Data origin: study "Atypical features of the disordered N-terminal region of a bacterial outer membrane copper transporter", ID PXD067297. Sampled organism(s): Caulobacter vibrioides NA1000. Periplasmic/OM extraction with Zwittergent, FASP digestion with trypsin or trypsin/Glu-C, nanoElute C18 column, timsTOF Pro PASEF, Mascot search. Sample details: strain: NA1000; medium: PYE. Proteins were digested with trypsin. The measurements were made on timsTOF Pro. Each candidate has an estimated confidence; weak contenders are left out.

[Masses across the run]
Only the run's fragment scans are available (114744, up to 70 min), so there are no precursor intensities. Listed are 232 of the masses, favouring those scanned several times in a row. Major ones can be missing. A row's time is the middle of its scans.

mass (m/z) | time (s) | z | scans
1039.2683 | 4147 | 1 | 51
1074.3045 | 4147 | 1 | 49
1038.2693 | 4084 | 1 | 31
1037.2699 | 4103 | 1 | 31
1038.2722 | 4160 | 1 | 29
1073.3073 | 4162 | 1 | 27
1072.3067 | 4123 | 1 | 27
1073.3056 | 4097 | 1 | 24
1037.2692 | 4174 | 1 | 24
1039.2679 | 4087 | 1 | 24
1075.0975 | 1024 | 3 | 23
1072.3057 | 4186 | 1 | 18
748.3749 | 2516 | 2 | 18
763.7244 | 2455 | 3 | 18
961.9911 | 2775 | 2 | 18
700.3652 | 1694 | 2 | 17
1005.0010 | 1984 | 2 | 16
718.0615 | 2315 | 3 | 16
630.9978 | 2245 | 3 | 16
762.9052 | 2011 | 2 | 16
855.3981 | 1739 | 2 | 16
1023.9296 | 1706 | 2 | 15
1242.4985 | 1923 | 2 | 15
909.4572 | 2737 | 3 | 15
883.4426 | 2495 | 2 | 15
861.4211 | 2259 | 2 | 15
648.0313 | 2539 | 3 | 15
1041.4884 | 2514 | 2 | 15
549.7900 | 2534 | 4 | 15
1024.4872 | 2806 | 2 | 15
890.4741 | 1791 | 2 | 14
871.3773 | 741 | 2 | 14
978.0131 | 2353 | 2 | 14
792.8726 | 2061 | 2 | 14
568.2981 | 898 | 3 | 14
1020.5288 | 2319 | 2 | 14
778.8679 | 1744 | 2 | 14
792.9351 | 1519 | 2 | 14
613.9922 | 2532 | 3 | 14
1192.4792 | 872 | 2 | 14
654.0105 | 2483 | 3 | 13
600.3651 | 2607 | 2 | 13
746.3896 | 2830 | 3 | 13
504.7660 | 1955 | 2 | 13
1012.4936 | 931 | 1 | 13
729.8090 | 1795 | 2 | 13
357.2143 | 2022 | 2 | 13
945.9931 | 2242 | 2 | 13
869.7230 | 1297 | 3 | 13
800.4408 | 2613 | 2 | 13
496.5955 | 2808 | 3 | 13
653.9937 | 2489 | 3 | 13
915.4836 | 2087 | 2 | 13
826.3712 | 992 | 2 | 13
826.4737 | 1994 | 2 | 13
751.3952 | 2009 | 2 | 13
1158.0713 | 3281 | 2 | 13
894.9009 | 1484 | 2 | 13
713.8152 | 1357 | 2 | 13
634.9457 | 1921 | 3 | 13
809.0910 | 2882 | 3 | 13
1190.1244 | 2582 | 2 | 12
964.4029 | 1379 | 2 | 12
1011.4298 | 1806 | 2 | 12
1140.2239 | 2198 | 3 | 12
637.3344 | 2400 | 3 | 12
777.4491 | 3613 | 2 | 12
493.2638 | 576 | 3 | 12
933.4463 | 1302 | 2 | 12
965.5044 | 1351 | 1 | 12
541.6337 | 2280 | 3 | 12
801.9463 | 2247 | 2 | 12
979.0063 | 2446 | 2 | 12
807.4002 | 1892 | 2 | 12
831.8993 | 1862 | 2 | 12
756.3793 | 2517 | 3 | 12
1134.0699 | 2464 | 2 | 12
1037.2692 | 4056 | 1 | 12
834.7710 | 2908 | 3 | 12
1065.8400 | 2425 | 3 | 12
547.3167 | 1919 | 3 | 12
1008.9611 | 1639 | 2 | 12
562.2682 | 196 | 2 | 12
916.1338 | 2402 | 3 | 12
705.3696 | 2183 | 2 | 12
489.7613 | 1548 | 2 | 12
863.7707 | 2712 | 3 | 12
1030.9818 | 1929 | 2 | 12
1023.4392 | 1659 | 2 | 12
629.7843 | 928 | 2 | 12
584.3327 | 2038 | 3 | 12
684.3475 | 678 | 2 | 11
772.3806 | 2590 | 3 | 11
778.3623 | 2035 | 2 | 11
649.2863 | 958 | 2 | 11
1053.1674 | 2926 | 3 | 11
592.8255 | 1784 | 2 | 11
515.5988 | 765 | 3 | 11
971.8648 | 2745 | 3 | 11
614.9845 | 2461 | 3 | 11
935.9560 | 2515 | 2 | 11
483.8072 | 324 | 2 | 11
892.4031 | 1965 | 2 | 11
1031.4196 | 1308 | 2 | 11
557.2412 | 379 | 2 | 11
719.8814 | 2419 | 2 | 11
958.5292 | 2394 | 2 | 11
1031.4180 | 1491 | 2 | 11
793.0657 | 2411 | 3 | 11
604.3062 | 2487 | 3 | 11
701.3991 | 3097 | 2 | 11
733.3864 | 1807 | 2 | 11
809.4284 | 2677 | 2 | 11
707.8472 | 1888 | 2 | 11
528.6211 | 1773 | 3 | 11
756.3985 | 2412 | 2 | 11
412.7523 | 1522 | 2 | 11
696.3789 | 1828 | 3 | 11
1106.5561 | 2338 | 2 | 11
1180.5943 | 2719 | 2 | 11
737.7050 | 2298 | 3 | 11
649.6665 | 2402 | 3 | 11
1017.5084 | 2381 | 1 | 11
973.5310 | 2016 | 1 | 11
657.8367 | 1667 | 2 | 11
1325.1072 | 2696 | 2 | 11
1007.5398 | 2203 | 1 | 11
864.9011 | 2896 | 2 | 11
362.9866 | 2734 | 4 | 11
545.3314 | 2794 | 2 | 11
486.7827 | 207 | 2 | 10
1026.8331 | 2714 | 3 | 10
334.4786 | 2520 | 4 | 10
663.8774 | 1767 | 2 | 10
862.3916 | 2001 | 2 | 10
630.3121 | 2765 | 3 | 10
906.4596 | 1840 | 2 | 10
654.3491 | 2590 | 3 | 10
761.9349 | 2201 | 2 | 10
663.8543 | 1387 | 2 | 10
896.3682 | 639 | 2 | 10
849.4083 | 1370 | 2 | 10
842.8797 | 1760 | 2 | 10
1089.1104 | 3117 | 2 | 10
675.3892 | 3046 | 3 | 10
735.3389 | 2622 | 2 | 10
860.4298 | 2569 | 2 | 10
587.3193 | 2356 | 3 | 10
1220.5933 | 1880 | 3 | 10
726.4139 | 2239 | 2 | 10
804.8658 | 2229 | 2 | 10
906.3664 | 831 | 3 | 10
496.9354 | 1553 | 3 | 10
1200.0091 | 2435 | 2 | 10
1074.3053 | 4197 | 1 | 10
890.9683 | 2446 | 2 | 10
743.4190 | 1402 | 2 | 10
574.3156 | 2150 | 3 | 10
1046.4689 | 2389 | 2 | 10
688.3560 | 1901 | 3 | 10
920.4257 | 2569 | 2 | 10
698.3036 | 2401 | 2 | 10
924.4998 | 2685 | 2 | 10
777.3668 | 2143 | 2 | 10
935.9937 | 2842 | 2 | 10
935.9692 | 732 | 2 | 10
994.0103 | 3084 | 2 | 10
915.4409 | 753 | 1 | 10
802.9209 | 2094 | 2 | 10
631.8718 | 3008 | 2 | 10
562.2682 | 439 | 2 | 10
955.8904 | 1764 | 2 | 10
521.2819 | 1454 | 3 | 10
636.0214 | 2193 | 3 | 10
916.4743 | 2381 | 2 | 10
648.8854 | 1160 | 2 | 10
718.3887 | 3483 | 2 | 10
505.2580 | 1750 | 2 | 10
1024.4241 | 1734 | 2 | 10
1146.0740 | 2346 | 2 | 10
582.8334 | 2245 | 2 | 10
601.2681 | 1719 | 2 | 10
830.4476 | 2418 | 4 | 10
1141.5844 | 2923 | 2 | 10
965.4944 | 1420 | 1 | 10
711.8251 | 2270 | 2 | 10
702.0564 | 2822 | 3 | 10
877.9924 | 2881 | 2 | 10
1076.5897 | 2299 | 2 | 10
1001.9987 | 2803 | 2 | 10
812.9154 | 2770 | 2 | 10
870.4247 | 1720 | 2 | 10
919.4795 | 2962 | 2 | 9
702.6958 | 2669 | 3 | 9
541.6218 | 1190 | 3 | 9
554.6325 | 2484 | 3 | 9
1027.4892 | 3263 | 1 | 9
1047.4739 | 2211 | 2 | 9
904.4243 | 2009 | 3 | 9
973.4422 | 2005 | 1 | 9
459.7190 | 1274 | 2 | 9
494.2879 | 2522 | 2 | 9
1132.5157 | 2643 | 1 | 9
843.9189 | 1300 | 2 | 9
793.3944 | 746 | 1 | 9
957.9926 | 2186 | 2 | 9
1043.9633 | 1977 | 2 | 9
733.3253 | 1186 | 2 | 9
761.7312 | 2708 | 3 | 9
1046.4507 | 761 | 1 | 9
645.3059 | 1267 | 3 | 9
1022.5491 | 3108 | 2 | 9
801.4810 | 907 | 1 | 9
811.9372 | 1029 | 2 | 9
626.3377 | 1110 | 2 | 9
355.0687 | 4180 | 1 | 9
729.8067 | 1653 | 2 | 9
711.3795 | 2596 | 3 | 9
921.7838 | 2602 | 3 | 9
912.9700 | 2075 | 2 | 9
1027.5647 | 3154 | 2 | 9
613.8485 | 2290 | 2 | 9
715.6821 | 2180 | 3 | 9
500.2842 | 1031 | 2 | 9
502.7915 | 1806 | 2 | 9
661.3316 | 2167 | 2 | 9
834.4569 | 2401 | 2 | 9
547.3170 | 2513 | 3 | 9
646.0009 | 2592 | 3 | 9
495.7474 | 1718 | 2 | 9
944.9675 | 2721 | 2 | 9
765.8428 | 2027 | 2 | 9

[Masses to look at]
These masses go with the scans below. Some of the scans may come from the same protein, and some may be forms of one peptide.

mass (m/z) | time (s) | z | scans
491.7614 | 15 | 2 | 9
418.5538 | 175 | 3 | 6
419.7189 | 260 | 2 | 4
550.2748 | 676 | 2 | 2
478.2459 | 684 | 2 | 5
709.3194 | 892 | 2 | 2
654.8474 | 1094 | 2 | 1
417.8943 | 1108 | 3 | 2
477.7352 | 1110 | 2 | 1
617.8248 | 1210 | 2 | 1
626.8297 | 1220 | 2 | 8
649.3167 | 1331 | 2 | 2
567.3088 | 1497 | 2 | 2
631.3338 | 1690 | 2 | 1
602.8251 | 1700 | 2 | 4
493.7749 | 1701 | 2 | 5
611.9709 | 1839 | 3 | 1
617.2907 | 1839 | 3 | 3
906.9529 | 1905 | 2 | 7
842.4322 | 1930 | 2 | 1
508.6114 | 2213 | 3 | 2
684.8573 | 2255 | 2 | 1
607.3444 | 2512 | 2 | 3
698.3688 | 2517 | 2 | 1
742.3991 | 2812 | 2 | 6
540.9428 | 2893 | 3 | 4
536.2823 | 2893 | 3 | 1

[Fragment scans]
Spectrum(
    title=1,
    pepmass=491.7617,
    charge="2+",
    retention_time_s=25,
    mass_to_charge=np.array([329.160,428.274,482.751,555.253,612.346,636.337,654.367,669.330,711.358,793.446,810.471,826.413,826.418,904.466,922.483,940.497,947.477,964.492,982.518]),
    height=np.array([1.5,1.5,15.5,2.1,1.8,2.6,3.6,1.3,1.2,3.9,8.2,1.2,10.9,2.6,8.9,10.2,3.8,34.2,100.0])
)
Likeliest peptide: GDRPERPR
Match confidence: 0.99
Protein: Small ribosomal subunit protein bS6 (rpsF, B8GVN6)
Assigned peaks: 982.518: parent, 482.751: parent-H2O^2+, 810.471: y6, 793.446: y6-NH3, 654.367: y5, 555.253: b5, 428.274: y3, 329.160: b3, 711.358: b6

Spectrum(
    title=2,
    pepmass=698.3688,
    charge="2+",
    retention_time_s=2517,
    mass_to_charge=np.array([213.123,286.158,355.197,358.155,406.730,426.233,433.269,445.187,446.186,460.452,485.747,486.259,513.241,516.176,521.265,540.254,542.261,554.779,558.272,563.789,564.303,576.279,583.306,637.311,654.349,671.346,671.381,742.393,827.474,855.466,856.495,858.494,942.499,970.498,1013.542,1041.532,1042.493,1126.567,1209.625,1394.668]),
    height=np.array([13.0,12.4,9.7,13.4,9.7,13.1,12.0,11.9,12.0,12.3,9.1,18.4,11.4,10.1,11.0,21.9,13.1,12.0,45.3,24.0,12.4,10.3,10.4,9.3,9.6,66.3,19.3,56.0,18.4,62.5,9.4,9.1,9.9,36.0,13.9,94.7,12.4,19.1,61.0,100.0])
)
Likeliest peptide: GHYSLLAIDAPAPA
Match confidence: 0.99
Protein: Small ribosomal subunit protein bS6 (rpsF, B8GVN6)
Assigned peaks: 1041.532: b10, 671.346: b6, 855.466: b8, 1209.625: b12, 742.393: b7, 558.272: b5, 970.498: b9, 540.254: b5-H2O, 827.474: a8, 1013.542: a10, 358.155: b3, 426.233: y5, 445.187: b4, 521.265: b10^2+, 942.499: a9, 355.197: y4, 654.349: y7, 485.747: b9^2+

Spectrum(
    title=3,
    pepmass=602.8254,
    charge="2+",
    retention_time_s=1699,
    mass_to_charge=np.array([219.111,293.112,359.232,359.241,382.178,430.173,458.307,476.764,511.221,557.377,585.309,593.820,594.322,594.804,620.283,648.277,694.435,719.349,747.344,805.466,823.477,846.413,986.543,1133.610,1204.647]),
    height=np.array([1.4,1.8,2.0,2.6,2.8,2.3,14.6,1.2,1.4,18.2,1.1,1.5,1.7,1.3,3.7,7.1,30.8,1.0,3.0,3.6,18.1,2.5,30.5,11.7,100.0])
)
Likeliest peptide: AFYEHVVIAR
Match confidence: 0.99
Protein: Small ribosomal subunit protein bS6 (rpsF, B8GVN6)
Assigned peaks: 1204.647: parent, 694.435: y6, 986.543: y8, 557.377: y5, 823.477: y7, 458.307: y4, 1133.610: y9, 648.277: b5, 620.283: a5, 805.466: y7-H2O, 747.344: b6, 382.178: b3, 359.241: y3, 846.413: b7, 430.173: int. YEH, 293.112: int. YE, 594.322: parent-H2O^2+ M+1, 593.820: parent-H2O^2+, 511.221: b4, 219.111: b2, 719.349: a6

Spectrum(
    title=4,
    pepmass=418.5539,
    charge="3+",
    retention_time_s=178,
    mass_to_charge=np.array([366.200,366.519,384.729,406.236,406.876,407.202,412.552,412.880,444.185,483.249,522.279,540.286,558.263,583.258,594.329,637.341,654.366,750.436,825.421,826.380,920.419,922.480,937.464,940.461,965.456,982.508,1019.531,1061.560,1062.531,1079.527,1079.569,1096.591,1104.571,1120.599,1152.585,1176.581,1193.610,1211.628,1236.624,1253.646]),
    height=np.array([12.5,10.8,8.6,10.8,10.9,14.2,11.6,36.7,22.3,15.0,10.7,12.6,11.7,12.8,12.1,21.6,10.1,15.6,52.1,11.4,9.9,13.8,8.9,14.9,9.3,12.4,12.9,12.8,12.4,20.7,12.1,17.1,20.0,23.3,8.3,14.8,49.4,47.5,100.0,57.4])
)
Likeliest peptide: DRGDRPERPR
Match confidence: 0.99
Protein: Small ribosomal subunit protein bS6 (rpsF, B8GVN6)
Assigned peaks: 1253.646: parent, 412.880: parent-NH3^3+, 1120.599: y9-H2O, 444.185: b4, 637.341: y5-NH3, 1079.527: b9, 483.249: y8-NH3^2+, 583.258: b5-NH3, 540.286: y4-NH3, 982.508: y8, 412.552: parent-H2O^3+, 826.380: b7, 654.366: y5, 965.456: b8-NH3

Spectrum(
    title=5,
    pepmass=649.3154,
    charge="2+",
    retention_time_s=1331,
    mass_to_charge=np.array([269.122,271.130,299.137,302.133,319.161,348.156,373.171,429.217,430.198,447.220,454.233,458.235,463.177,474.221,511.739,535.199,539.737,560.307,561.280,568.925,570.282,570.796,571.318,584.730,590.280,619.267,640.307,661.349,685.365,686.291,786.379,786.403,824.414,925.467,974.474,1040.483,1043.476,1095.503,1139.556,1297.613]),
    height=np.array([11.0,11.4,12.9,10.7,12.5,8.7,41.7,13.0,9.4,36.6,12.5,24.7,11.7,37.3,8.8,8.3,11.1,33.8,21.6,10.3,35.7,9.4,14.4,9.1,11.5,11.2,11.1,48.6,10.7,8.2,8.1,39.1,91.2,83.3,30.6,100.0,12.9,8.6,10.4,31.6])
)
Likeliest peptide: no peptide assigned

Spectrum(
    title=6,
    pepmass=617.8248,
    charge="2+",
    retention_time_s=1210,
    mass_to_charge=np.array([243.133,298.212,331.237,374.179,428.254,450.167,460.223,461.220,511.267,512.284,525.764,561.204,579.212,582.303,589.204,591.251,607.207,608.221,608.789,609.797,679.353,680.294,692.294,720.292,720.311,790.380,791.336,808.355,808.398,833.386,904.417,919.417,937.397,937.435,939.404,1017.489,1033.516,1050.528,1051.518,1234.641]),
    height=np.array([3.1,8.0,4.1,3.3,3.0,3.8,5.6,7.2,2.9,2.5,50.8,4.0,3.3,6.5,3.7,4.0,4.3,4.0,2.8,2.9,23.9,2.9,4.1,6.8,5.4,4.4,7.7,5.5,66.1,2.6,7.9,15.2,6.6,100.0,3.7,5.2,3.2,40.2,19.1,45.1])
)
Likeliest peptide: ALIEEN[-17.0265]GGHIAK
Match confidence: 0.70
Protein: Small ribosomal subunit protein bS6 (rpsF, B8GVN6), if the peptide is right
Assigned peaks: 937.435: y9, 808.398: y8, 525.764: y10^2+, 1234.641: parent, 1050.528: y10, 679.353: y7, 919.417: y9-H2O, 298.212: b3, 904.417: b9, 582.303: y11^2+, 460.223: y9-H2O^2+, 1017.489: b10, 790.380: y8-H2O, 331.237: y3, 243.133: int. IE

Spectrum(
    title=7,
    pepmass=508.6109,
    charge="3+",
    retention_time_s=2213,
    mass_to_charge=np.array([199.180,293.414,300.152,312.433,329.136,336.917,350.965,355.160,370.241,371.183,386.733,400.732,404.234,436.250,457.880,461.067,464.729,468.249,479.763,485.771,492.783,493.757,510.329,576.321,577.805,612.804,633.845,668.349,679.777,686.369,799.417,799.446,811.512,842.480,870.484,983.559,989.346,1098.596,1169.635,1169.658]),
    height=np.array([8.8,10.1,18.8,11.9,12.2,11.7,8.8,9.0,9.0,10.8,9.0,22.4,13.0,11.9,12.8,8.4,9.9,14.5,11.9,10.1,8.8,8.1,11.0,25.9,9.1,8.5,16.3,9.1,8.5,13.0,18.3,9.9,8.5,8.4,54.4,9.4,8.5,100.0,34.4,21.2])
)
Compared with scan 2, the neutral mass is about 128.09 Da heavier. Moved by the same mass: that scan's b5 to 686.369 (b6 here), b6 to 799.446 (b7 here), b7 to 870.484 (b8 here), b8 to 983.559 (b9 here), b9 to 1098.596 (b10 here).
Likeliest peptide: KGHYSLLAIDAPAPA
Match confidence: 0.99
Protein: Small ribosomal subunit protein bS6 (rpsF, B8GVN6)
Assigned peaks: 1098.596: b10, 870.484: b8, 1169.635: b11, 576.321: b11-H2O^2+, 633.845: b12^2+, 686.369: b6, 799.446: b7, 983.559: b9, 668.349: b6-H2O, 355.160: int. DAPA

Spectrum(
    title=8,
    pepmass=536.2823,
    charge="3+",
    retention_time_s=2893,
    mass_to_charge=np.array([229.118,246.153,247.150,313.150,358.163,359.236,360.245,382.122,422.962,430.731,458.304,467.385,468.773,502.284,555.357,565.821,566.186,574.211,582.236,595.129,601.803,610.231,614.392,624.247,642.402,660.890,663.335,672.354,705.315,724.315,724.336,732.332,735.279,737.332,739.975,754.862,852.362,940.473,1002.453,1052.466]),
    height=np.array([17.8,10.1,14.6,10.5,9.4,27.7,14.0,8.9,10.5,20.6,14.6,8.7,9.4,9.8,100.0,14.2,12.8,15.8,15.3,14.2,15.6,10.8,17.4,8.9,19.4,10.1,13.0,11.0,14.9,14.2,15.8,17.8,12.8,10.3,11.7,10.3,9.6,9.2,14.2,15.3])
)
Likeliest peptide: VEELDLELSPVLAR, carrying an aluminium ion in place of three protons (+23.958 Da) at an undetermined site
Match confidence: 0.90
Protein: Small ribosomal subunit protein bS6 (rpsF, B8GVN6)
Assigned peaks: 555.357: y5, 359.236: y3, 642.402: y6, 229.118: b2, 582.236: a5, 1052.466: b9, 705.315: b6-H2O, 458.304: y4, 610.231: b5, 246.153: y2, 852.362: b7, 358.163: b3

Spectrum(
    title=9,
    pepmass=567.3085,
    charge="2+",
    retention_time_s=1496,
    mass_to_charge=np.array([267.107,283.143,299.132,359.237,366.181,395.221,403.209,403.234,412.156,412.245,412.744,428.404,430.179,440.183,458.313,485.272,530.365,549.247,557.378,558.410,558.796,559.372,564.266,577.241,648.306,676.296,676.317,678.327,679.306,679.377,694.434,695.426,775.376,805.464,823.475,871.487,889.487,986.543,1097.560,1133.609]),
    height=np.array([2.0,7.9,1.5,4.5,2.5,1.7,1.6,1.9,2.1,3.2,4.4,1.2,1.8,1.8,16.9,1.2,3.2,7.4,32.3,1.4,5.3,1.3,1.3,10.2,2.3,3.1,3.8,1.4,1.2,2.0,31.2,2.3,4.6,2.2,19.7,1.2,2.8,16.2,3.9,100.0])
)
Relative to scan 3, this peptide measures about 71.03 Da lighter. The peaks in common include that scan's y3, y4, y5, y6, y7 and y8. Shifted by that mass: that scan's b4 to 440.183 (b3 here), b5 to 577.241 (b4 here), b6 to 676.317 (b5 here), b7 to 775.376 (b6 here).
Likeliest peptide: FYEHVVIAR
Match confidence: 0.99
Protein: Small ribosomal subunit protein bS6 (rpsF, B8GVN6)
Assigned peaks: 1133.609: parent, 557.378: y5, 694.434: y6, 823.475: y7, 458.313: y4, 986.543: y8, 577.241: b4, 283.143: a2, 549.247: a4, 558.796: parent-NH3^2+, 775.376: b6, 359.237: y3, 676.317: b5, 412.245: y7^2+, 366.181: int. EHV, 805.464: y7-H2O, 267.107: int. EH, 403.234: y7-H2O^2+, 440.183: b3

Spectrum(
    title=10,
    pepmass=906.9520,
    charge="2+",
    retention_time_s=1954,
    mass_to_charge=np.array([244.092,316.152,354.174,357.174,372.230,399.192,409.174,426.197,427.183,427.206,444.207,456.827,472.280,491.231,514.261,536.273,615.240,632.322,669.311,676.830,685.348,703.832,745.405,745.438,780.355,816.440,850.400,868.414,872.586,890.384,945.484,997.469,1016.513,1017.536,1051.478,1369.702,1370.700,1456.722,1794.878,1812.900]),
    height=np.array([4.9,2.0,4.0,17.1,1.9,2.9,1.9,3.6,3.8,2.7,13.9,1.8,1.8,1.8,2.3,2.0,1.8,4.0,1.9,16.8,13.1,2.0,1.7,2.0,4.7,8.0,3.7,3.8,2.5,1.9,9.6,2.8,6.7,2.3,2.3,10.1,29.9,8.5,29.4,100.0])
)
Likeliest peptide: QDISPQQAEALN[+0.9840]EQLK
Match confidence: 0.60
Other candidates: QDISPQQAEALNEQ[+0.9840]LK 0.35
The peaks do not settle the modification site.
Protein: Small ribosomal subunit protein bS6 (rpsF, B8GVN6)
Assigned peaks, assuming the first: 357.174: b3, 676.830: y12-NH3^2+, 444.207: b4, 685.348: y12^2+, 1369.702: y12, 945.484: y8, 1456.722: y13, 816.440: y7, 1016.513: y9, 244.092: b2, 780.355: b7-NH3, 632.322: y5, 354.174: int. PQQ, 427.183: b4-NH3, 868.414: b8, 850.400: b8-H2O, 426.197: b4-H2O, 997.469: b9, 1051.478: b10-NH3, 669.311: b6, 745.405: y6

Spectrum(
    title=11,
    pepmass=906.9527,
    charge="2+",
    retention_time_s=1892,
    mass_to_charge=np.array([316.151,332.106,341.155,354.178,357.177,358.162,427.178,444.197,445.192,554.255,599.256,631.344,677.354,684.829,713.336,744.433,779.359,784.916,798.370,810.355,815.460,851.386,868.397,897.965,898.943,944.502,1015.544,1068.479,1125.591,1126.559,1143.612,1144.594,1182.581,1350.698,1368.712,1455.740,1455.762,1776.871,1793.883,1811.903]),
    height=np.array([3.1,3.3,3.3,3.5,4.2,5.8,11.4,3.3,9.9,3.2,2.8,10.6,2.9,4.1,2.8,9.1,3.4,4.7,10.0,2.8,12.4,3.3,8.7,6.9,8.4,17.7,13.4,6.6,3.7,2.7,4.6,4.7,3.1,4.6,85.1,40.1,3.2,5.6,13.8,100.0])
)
Likeliest peptide: Q[+0.9840]DISPQQAEALNEQLK
Match confidence: 0.98
Protein: Small ribosomal subunit protein bS6 (rpsF, B8GVN6)
Assigned peaks: 1368.712: y12, 1455.740: y13, 944.502: y8, 1015.544: y9, 815.460: y7, 427.178: b4-H2O, 631.344: y5, 798.370: b7, 445.192: b4, 744.433: y6, 897.965: parent-H2O^2+, 358.162: b3, 784.916: y14^2+, 1143.612: y10, 1350.698: y12-H2O, 357.177: int. LNE, 1125.591: y10-H2O, 354.178: int. PQQ, 851.386: b8-H2O, 554.255: int. PQQAE, 1182.581: b11, 316.151: int. DIS, 1126.559: y10-NH3

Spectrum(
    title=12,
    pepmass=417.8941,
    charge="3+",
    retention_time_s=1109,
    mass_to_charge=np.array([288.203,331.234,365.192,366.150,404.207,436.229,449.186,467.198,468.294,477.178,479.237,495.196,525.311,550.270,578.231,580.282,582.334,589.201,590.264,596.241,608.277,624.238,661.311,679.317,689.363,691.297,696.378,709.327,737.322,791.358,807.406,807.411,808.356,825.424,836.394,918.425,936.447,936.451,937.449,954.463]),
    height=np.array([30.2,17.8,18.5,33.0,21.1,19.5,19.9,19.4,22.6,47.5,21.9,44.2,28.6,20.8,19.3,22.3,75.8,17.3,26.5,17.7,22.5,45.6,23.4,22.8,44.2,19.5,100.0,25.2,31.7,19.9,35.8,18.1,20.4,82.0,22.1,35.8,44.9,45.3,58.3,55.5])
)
Likeliest peptide: ALIEENGGHIAK
Match confidence: 0.99
Protein: Small ribosomal subunit protein bS6 (rpsF, B8GVN6)
Assigned peaks: 696.378: y7, 825.424: y8, 582.334: y6, 937.449: y9-NH3, 954.463: y9, 936.451: y9-H2O, 366.150: int. NGGH, 525.311: y5, 468.294: y4, 404.207: y8-H2O^2+, 365.192: int. GGHI, 807.411: y8-H2O, 331.234: y3

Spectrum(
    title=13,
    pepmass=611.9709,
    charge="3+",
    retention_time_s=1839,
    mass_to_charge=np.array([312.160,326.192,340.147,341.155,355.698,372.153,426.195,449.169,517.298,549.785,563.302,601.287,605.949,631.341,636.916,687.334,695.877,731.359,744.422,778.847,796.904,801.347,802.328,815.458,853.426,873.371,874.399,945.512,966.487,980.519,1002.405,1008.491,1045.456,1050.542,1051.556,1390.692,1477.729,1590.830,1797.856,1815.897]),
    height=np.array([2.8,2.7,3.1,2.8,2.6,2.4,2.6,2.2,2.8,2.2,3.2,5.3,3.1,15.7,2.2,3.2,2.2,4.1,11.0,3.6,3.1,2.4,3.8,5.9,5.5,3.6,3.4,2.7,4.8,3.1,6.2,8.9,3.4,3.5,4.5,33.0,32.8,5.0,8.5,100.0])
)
Compared with scan 11, the neutral mass is about 21.00 Da heavier. Recurring here: that scan's y5, y6 and y7.
Likeliest peptide: QDISPQQAEALNEQLK with a sodium ion in place of a proton (+21.982 Da) (unlocalised)
Match confidence: 0.90
Protein: Small ribosomal subunit protein bS6 (rpsF, B8GVN6)
Assigned peaks: 1390.692: y12, 1477.729: y13, 631.341: y5, 744.422: y6, 1002.405: b9-NH3, 815.458: y7, 853.426: y15^2+, 1590.830: y14, 966.487: y8, 687.334: y12-NH3^2+, 340.147: b3-NH3, 517.298: y4, 426.195: b4-H2O, 372.153: int. NEQ

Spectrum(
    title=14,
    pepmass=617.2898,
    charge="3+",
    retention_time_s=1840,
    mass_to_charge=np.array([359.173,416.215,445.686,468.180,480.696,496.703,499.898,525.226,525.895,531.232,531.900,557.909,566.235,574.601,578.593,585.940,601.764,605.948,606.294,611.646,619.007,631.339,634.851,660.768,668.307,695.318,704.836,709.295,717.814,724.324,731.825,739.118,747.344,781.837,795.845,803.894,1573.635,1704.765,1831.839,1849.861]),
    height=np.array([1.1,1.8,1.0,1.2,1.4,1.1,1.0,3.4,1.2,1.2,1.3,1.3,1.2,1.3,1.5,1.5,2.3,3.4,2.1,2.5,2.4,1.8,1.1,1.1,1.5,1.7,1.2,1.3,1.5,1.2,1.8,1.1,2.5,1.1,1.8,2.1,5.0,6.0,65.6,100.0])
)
Likeliest peptide: QDISPQQAEALNEQLK and a calcium ion in place of two protons (+37.947 Da), position not fixed by the fragments
Match confidence: 0.40
Protein: Small ribosomal subunit protein bS6 (rpsF, B8GVN6), if the peptide is right
Assigned peaks: 1849.861: parent, 1704.765: y15-NH3, 1573.635: b14-NH3, 747.344: y13^2+, 803.894: y14^2+, 631.339: y5, 695.318: y12-NH3^2+

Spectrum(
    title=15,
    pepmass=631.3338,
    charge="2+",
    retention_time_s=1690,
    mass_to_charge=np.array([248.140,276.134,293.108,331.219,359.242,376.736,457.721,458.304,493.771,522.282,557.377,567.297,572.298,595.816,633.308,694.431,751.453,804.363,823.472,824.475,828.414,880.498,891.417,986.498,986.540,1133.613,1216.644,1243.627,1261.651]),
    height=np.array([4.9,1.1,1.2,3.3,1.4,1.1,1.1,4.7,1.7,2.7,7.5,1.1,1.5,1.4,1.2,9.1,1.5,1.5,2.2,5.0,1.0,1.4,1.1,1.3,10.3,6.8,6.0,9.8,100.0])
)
Against scan 3, this peptide measures about 57.02 Da heavier. Recurring here: that scan's y3, y4, y5, y6, y7, y8 and y9. Moved by the same mass: scan 3's b2 to 276.134, b6 to 804.363.
Likeliest peptide: [+57.0215]-AFYEHVVIAR
Match confidence: 0.70
Protein: Small ribosomal subunit protein bS6 (rpsF, B8GVN6), if the peptide is right
Assigned peaks: 986.540: y8, 694.431: y6, 557.377: y5, 1133.613: y9, 248.140: a2, 458.304: y4, 823.472: y7, 493.771: y8^2+, 804.363: b6, 359.242: y3, 276.134: b2

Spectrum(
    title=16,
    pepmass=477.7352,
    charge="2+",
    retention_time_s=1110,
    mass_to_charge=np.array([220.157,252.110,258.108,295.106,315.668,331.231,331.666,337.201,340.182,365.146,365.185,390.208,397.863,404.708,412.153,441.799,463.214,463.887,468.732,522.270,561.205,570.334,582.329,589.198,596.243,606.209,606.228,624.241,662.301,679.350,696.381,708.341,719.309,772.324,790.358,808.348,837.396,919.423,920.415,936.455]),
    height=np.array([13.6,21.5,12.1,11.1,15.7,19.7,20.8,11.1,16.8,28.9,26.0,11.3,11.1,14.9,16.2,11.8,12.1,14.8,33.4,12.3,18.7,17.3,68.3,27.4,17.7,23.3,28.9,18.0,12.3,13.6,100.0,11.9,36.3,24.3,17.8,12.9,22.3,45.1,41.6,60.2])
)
Compared with scan 12, the neutral mass is about 297.20 Da lighter. The peaks in common include scan 12's y3, y6 and y7.
Likeliest peptide: EENGGHIAK
Match confidence: 0.95
Protein: Small ribosomal subunit protein bS6 (rpsF, B8GVN6)
Assigned peaks: 696.381: y7, 582.329: y6, 719.309: b7-H2O, 468.732: parent-H2O^2+, 606.228: b6-H2O, 331.231: y3, 624.241: b6, 790.358: b8-H2O, 340.182: y7-NH3^2+, 412.153: b4-H2O, 404.708: y8-NH3^2+, 679.350: y7-NH3, 808.348: b8

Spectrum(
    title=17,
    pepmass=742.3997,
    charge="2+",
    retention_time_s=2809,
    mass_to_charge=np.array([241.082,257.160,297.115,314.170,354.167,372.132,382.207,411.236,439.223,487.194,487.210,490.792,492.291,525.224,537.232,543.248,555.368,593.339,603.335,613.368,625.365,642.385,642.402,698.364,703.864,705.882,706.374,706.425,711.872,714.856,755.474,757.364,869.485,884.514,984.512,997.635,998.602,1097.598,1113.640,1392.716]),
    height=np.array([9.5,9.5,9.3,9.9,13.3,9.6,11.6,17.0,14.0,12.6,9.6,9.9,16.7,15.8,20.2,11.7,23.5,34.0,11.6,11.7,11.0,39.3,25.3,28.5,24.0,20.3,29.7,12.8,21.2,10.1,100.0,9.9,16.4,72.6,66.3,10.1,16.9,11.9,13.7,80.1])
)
Likeliest peptide: EELDLELSPVLAR
Match confidence: 0.99
Protein: Small ribosomal subunit protein bS6 (rpsF, B8GVN6)
Assigned peaks: 755.474: y7, 884.514: y8, 642.385: y6, 555.368: y5, 354.167: b3-H2O, 613.368: y11^2+, 625.365: y6-NH3, 490.792: y9-NH3^2+, 487.210: b4, 241.082: b2-H2O

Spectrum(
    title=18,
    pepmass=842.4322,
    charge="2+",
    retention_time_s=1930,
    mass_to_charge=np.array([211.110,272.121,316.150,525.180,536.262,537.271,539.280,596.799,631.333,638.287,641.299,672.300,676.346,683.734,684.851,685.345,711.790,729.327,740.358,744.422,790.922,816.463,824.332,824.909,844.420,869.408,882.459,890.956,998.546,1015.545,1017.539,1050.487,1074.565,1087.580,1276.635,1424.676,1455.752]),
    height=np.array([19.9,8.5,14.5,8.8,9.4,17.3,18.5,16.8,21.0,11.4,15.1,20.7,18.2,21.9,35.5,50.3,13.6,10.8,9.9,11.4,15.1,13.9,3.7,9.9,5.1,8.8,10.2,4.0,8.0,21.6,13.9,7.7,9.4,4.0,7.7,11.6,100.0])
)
Against scan 11, the neutral mass is about 129.04 Da lighter. Recurring here: scan 11's y5, y6, y9 and y13. Moved by the same mass: scan 11's b4 to 316.150 (b3 here).
Likeliest peptide: DISPQQAEALNEQLK
Match confidence: 0.99
Protein: Small ribosomal subunit protein bS6 (rpsF, B8GVN6)
Assigned peaks: 1455.752: y13, 684.851: y12^2+, 1015.545: y9, 631.333: y5, 211.110: b2-H2O, 676.346: y12-NH3^2+, 316.150: b3, 1424.676: b13, 744.422: y6, 740.358: b7, 869.408: b8

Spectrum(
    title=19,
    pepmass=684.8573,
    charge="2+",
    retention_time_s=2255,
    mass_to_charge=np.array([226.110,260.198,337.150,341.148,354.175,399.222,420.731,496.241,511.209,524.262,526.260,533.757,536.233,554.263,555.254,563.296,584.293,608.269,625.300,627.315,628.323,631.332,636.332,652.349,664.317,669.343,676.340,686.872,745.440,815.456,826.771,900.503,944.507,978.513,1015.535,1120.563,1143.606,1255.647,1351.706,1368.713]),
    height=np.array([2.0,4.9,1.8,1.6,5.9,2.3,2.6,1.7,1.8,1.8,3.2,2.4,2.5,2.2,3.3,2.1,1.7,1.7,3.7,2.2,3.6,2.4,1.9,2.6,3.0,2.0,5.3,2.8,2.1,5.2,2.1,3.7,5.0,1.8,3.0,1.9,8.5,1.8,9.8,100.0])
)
Relative to scan 18, this peptide measures about 315.15 Da lighter. The peaks in common include scan 18's y5 and y9. Moved by the same mass: that scan's b8 to 554.263 (b5 here).
Likeliest peptide: PQQAEALNEQLK
Match confidence: 0.99
Protein: Small ribosomal subunit protein bS6 (rpsF, B8GVN6)
Assigned peaks: 1368.713: parent, 1143.606: y10, 354.175: b3, 676.340: parent-NH3^2+, 815.456: y7, 944.507: y8, 260.198: y2, 625.300: b6, 526.260: a5, 1015.535: y9, 631.332: y5, 399.222: y7-H2O^2+, 554.263: b5, 627.315: y11-H2O^2+, 563.296: y10-H2O^2+, 636.332: y11^2+, 337.150: b3-NH3, 608.269: b6-NH3

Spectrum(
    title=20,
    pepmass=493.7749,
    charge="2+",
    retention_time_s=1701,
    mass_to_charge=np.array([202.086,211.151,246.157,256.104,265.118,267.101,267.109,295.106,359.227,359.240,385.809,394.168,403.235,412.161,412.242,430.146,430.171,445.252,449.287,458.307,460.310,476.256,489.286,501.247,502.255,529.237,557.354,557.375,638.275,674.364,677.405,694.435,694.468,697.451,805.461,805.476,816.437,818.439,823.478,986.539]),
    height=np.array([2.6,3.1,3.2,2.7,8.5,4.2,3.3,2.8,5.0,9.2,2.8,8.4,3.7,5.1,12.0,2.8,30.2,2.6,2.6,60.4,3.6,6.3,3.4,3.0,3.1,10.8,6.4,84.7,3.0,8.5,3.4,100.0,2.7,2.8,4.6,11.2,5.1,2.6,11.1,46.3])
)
Against scan 9, the neutral mass is about 147.07 Da lighter. The peaks in common include that scan's y3, y4, y5, y6, y7 and y7^2+. Shifted by that mass: scan 9's b4 to 430.171 (b3 here), b5 to 529.237 (b4 here).
Likeliest peptide: YEHVVIAR
Match confidence: 0.99
Protein: Small ribosomal subunit protein bS6 (rpsF, B8GVN6)
Assigned peaks: 694.435: y6, 557.375: y5, 458.307: y4, 986.539: parent, 430.171: b3, 412.242: y7^2+, 823.478: y7, 529.237: b4, 359.240: y3, 265.118: a2, 412.161: b3-H2O, 805.461: y7-H2O, 403.235: y7-H2O^2+, 677.405: y6-NH3, 267.109: int. EH, 246.157: y2, 501.247: a4, 449.287: int. HVVI

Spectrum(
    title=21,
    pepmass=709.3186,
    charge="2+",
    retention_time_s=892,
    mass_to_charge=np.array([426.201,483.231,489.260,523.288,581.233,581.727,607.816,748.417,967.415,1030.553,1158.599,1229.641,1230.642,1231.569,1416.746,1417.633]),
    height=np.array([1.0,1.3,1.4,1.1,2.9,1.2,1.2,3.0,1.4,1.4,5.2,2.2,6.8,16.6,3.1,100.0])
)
Likeliest peptide: GEPPADREDFER
Match confidence: 0.90
Protein: Ferredoxin-1 (fdxA, Q45972)
Assigned peaks: 1417.633: parent, 1231.569: y10, 967.415: b9, 426.201: y6^2+

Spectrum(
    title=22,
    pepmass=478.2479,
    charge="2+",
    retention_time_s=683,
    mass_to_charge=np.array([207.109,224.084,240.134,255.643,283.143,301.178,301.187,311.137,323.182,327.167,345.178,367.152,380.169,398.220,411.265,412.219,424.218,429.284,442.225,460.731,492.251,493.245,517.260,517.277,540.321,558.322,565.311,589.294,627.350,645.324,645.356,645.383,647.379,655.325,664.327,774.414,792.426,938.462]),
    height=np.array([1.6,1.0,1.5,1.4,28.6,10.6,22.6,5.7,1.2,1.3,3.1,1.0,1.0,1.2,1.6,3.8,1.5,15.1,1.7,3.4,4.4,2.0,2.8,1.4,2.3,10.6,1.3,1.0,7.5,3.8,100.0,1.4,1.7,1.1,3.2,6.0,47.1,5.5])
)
Likeliest peptide: YFSEKPGK
Match confidence: 0.99
Protein: Ferredoxin-1 (fdxA, Q45972)
Assigned peaks: 645.356: y6, 792.426: y7, 283.143: a2, 301.187: y3, 429.284: y4, 558.322: y5, 627.350: y6-H2O, 774.414: y7-H2O, 311.137: b2, 412.219: int. EKPG, 345.178: int. SEK, 327.167: int. SEK-H2O, 323.182: y6^2+

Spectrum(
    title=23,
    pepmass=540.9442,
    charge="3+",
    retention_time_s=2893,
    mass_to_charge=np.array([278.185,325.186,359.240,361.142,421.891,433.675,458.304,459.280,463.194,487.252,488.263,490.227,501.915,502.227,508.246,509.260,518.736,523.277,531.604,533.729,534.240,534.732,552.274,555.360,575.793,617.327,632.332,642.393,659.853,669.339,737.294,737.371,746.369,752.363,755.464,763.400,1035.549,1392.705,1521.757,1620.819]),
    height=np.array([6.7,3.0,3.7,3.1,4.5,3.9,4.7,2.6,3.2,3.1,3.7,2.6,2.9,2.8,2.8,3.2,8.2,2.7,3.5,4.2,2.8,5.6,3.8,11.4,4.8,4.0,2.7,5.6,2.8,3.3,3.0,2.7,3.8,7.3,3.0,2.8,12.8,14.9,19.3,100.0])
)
Compared with scan 8, the neutral mass is about 13.99 Da heavier. Recurring here: scan 8's y3, y4, y5 and y6.
Likeliest peptide: VEELDLELSPVLAR with a calcium ion in place of two protons (+37.947 Da) (unlocalised)
Match confidence: 0.90
Protein: Small ribosomal subunit protein bS6 (rpsF, B8GVN6)
Assigned peaks: 1620.819: parent, 1521.757: y13, 1392.705: y12, 1035.549: y9, 555.360: y5, 752.363: y13-H2O^2+, 278.185: y5^2+, 642.393: y6, 575.793: y10^2+, 458.304: y4, 421.891: y11^3+, 359.240: y3, 632.332: y11^2+

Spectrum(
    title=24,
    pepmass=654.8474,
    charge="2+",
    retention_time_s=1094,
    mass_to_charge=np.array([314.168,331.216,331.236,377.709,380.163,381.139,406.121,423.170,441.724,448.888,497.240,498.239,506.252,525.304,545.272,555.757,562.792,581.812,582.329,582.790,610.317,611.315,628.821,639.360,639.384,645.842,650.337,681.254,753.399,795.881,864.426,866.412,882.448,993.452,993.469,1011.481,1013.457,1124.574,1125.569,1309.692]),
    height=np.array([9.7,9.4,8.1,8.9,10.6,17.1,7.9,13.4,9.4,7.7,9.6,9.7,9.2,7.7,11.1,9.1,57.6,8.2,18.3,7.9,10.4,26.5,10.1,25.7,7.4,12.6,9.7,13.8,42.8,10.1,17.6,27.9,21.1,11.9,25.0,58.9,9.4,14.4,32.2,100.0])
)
Against scan 12, this peptide measures about 57.02 Da heavier. Recurring here: that scan's y3. Shifted by that mass: scan 12's y5 to 582.329, y6 to 639.360, y7 to 753.399, y8 to 882.448, y9 to 1011.481.
Likeliest peptide: ALIEENGGH[+57.0215]IAK
Match confidence: 0.70
Protein: Small ribosomal subunit protein bS6 (rpsF, B8GVN6), if the peptide is right
Assigned peaks: 1011.481: y9, 562.792: y10^2+, 753.399: y7, 639.360: y6, 993.469: y9-H2O, 882.448: y8, 582.329: y5, 864.426: y8-H2O, 1124.574: y10, 645.842: parent-H2O^2+, 610.317: y11-H2O^2+, 497.240: y9-H2O^2+, 441.724: y8^2+, 506.252: y9^2+, 331.236: y3

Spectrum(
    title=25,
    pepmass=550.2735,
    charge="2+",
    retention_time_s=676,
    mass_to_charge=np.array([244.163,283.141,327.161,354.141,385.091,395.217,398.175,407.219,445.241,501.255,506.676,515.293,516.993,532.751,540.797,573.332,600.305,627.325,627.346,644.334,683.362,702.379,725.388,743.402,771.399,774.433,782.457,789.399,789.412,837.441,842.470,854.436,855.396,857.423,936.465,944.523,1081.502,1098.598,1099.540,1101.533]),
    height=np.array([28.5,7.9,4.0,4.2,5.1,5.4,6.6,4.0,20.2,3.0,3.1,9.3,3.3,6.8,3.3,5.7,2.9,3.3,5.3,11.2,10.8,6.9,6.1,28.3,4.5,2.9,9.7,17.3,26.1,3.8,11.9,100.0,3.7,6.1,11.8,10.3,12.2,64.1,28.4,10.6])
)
Against scan 22, this peptide measures about 144.05 Da heavier. Shifted by that mass: that scan's y3 to 445.241 (y5 here), y4 to 573.332 (y6 here), y5 to 702.379 (y7 here), y6 to 789.412 (y8 here), y7 to 936.465 (y9 here).
Likeliest peptide: YFSEKPGKGS
Match confidence: 0.99
Protein: Ferredoxin-1 (fdxA, Q45972)
Assigned peaks: 1099.540: parent, 789.412: y8, 445.241: y5, 936.465: y9, 283.141: a2, 702.379: y7, 398.175: b3, 573.332: y6, 771.399: y8-H2O
Looks chimeric with: GPTVVERDPK, 2+, precursor 549.30. Ions: 515.293: y4, 644.334: y5, 743.402: y6, 842.470: y7, 854.436: b8

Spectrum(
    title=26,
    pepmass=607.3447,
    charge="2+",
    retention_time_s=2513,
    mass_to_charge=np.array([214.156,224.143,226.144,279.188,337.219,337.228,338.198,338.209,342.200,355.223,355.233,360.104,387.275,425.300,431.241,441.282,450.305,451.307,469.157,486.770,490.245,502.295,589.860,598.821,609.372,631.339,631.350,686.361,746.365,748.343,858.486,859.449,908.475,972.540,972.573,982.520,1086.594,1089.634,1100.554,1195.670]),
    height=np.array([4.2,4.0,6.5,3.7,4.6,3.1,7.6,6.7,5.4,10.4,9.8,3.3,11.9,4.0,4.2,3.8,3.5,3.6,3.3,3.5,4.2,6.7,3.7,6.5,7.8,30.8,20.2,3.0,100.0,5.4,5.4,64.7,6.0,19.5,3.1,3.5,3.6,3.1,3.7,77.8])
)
Likeliest peptide: QLLIN[+0.9840]EDVLR
Match confidence: 0.99
Protein: Small ribosomal subunit protein bS6 (rpsF, B8GVN6)
Assigned peaks: 746.365: y6, 859.449: y7, 631.339: y5, 972.540: y8, 355.233: b3, 338.209: b3-NH3, 502.295: y4, 908.475: b8-H2O, 342.200: int. LIN[+0.9840], 337.219: b3-H2O, 214.156: a2, 450.305: b4-H2O, 486.770: y8^2+, 360.104: int. N[+0.9840]ED

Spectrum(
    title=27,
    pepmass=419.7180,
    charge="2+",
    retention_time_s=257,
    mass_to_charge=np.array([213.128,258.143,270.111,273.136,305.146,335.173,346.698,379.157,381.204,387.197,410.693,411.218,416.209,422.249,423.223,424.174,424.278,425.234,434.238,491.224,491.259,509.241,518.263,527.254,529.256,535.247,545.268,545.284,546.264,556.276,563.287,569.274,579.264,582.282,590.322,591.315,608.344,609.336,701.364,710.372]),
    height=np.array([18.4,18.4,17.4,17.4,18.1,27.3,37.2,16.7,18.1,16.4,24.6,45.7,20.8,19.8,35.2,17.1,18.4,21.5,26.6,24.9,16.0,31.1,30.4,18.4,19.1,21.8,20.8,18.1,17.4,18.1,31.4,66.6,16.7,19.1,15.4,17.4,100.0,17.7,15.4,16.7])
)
Likeliest peptide: ETGKFEK
Match confidence: 0.75
Protein: Ferredoxin-1 (fdxA, Q45972), if the peptide is right
Assigned peaks: 608.344: y5, 423.223: y3, 563.287: b5, 434.238: int. TGKF, 416.209: b4, 545.268: b5-H2O, 258.143: y2-H2O, 270.111: b3-H2O, 273.136: b5-H2O^2+, 546.264: b5-NH3, 591.315: y5-NH3, 590.322: y5-H2O

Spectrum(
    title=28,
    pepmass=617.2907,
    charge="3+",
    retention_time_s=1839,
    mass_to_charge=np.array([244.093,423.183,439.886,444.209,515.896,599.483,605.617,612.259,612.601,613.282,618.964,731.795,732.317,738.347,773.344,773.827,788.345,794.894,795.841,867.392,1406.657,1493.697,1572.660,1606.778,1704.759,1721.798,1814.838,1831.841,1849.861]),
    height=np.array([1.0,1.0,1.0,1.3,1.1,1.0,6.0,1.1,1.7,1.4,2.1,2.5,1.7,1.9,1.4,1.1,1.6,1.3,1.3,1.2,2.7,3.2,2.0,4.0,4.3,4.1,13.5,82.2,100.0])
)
Likeliest peptide: QDISPQQAEALNEQLK, carrying a calcium ion in place of two protons (+37.947 Da) at an undetermined site
Match confidence: 0.40
Protein: Small ribosomal subunit protein bS6 (rpsF, B8GVN6), if the peptide is right
Assigned peaks: 1849.861: parent, 1704.759: y15-NH3, 1721.798: y15, 1606.778: y14, 1493.697: y13, 1406.657: y12, 1572.660: b14-H2O, 738.347: y13-H2O^2+, 444.209: b4, 794.894: y14-H2O^2+, 244.093: b2

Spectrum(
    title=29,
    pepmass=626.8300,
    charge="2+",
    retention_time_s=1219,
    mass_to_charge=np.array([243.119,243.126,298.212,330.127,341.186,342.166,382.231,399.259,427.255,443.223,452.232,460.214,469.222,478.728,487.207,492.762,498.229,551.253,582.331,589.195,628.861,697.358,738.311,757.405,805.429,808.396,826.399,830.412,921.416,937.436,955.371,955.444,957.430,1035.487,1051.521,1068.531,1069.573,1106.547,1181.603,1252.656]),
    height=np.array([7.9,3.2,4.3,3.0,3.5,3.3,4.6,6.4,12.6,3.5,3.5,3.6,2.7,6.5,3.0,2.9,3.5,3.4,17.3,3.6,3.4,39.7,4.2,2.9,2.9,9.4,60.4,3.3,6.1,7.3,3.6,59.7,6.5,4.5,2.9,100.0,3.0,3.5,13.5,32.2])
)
Compared with scan 12, the neutral mass is about 0.98 Da heavier. The peaks in common include scan 12's y6. Shifted by that mass: that scan's y7 to 697.358, y8 to 826.399, y9 to 955.444.
Likeliest peptide: ALIEEN[+0.9840]GGHIAK
Match confidence: 0.98
Protein: Small ribosomal subunit protein bS6 (rpsF, B8GVN6)
Assigned peaks: 1068.531: y10, 826.399: y8, 955.444: y9, 697.358: y7, 1252.656: parent, 582.331: y6, 1181.603: y11, 427.255: b4, 808.396: y8-H2O, 937.436: y9-H2O, 399.259: a4, 298.212: b3, 1106.547: b11, 1051.521: y10-NH3, 469.222: y9-H2O^2+

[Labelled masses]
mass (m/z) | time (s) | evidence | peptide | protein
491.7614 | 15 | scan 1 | GDRPERPR | rpsF
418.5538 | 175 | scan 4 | DRGDRPERPR | rpsF
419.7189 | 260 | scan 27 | ETGKFEK (uncertain) | fdxA, if the peptide is right
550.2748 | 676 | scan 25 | YFSEKPGKGS | fdxA
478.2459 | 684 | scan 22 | YFSEKPGK | fdxA
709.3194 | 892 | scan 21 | GEPPADREDFER | fdxA
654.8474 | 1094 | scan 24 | ALIEENGGH[+57.0215]IAK (uncertain) | rpsF, if the peptide is right
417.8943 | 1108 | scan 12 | ALIEENGGHIAK | rpsF
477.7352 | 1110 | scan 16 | EENGGHIAK | rpsF
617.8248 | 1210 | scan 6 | ALIEEN[-17.0265]GGHIAK (uncertain) | rpsF, if the peptide is right
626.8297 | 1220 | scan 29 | ALIEEN[+0.9840]GGHIAK | rpsF
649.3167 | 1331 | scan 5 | unassigned | -
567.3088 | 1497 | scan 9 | FYEHVVIAR | rpsF
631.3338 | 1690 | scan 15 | [+57.0215]-AFYEHVVIAR (uncertain) | rpsF, if the peptide is right
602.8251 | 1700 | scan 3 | AFYEHVVIAR | rpsF
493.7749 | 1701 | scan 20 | YEHVVIAR | rpsF
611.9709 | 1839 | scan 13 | QDISPQQAEALNEQLK + a sodium ion in place of a proton (+21.982 Da) (site open) | rpsF
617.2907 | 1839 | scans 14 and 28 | QDISPQQAEALNEQLK with a calcium ion in place of two protons (+37.947 Da); the site is not settled (only a guess) | rpsF, if the peptide is right
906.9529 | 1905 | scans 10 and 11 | Q[+0.9840]DISPQQAEALNEQLK | rpsF
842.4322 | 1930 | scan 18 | DISPQQAEALNEQLK | rpsF
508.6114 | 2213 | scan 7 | KGHYSLLAIDAPAPA | rpsF
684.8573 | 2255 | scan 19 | PQQAEALNEQLK | rpsF
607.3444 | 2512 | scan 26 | QLLIN[+0.9840]EDVLR | rpsF
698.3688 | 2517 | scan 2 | GHYSLLAIDAPAPA | rpsF
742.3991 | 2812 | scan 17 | EELDLELSPVLAR | rpsF
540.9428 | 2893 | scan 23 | VEELDLELSPVLAR and a calcium ion in place of two protons (+37.947 Da), position not fixed by the fragments | rpsF
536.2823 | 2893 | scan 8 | VEELDLELSPVLAR plus an aluminium ion in place of three protons (+23.958 Da), site not determined | rpsF

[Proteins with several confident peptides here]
- Scans 1, 2, 3, 4, 7, 8, 9, 10, 11, 12, 13, 16, 17, 18, 19, 20, 23, 26 and 29: 15 peptides of Small ribosomal subunit protein bS6 (rpsF, B8GVN6). These scans cover residues 2-39, 57-71, 78-87, 93-106 and 108-117 of its 126 residues. Scans 6, 14, 15, 24 and 28 may belong here too.
- Scans 21, 22 and 25: 3 peptides of Ferredoxin-1 (fdxA, Q45972). These scans cover residues 85-96 and 104-113 of its 113 residues. Scan 27 may belong here too.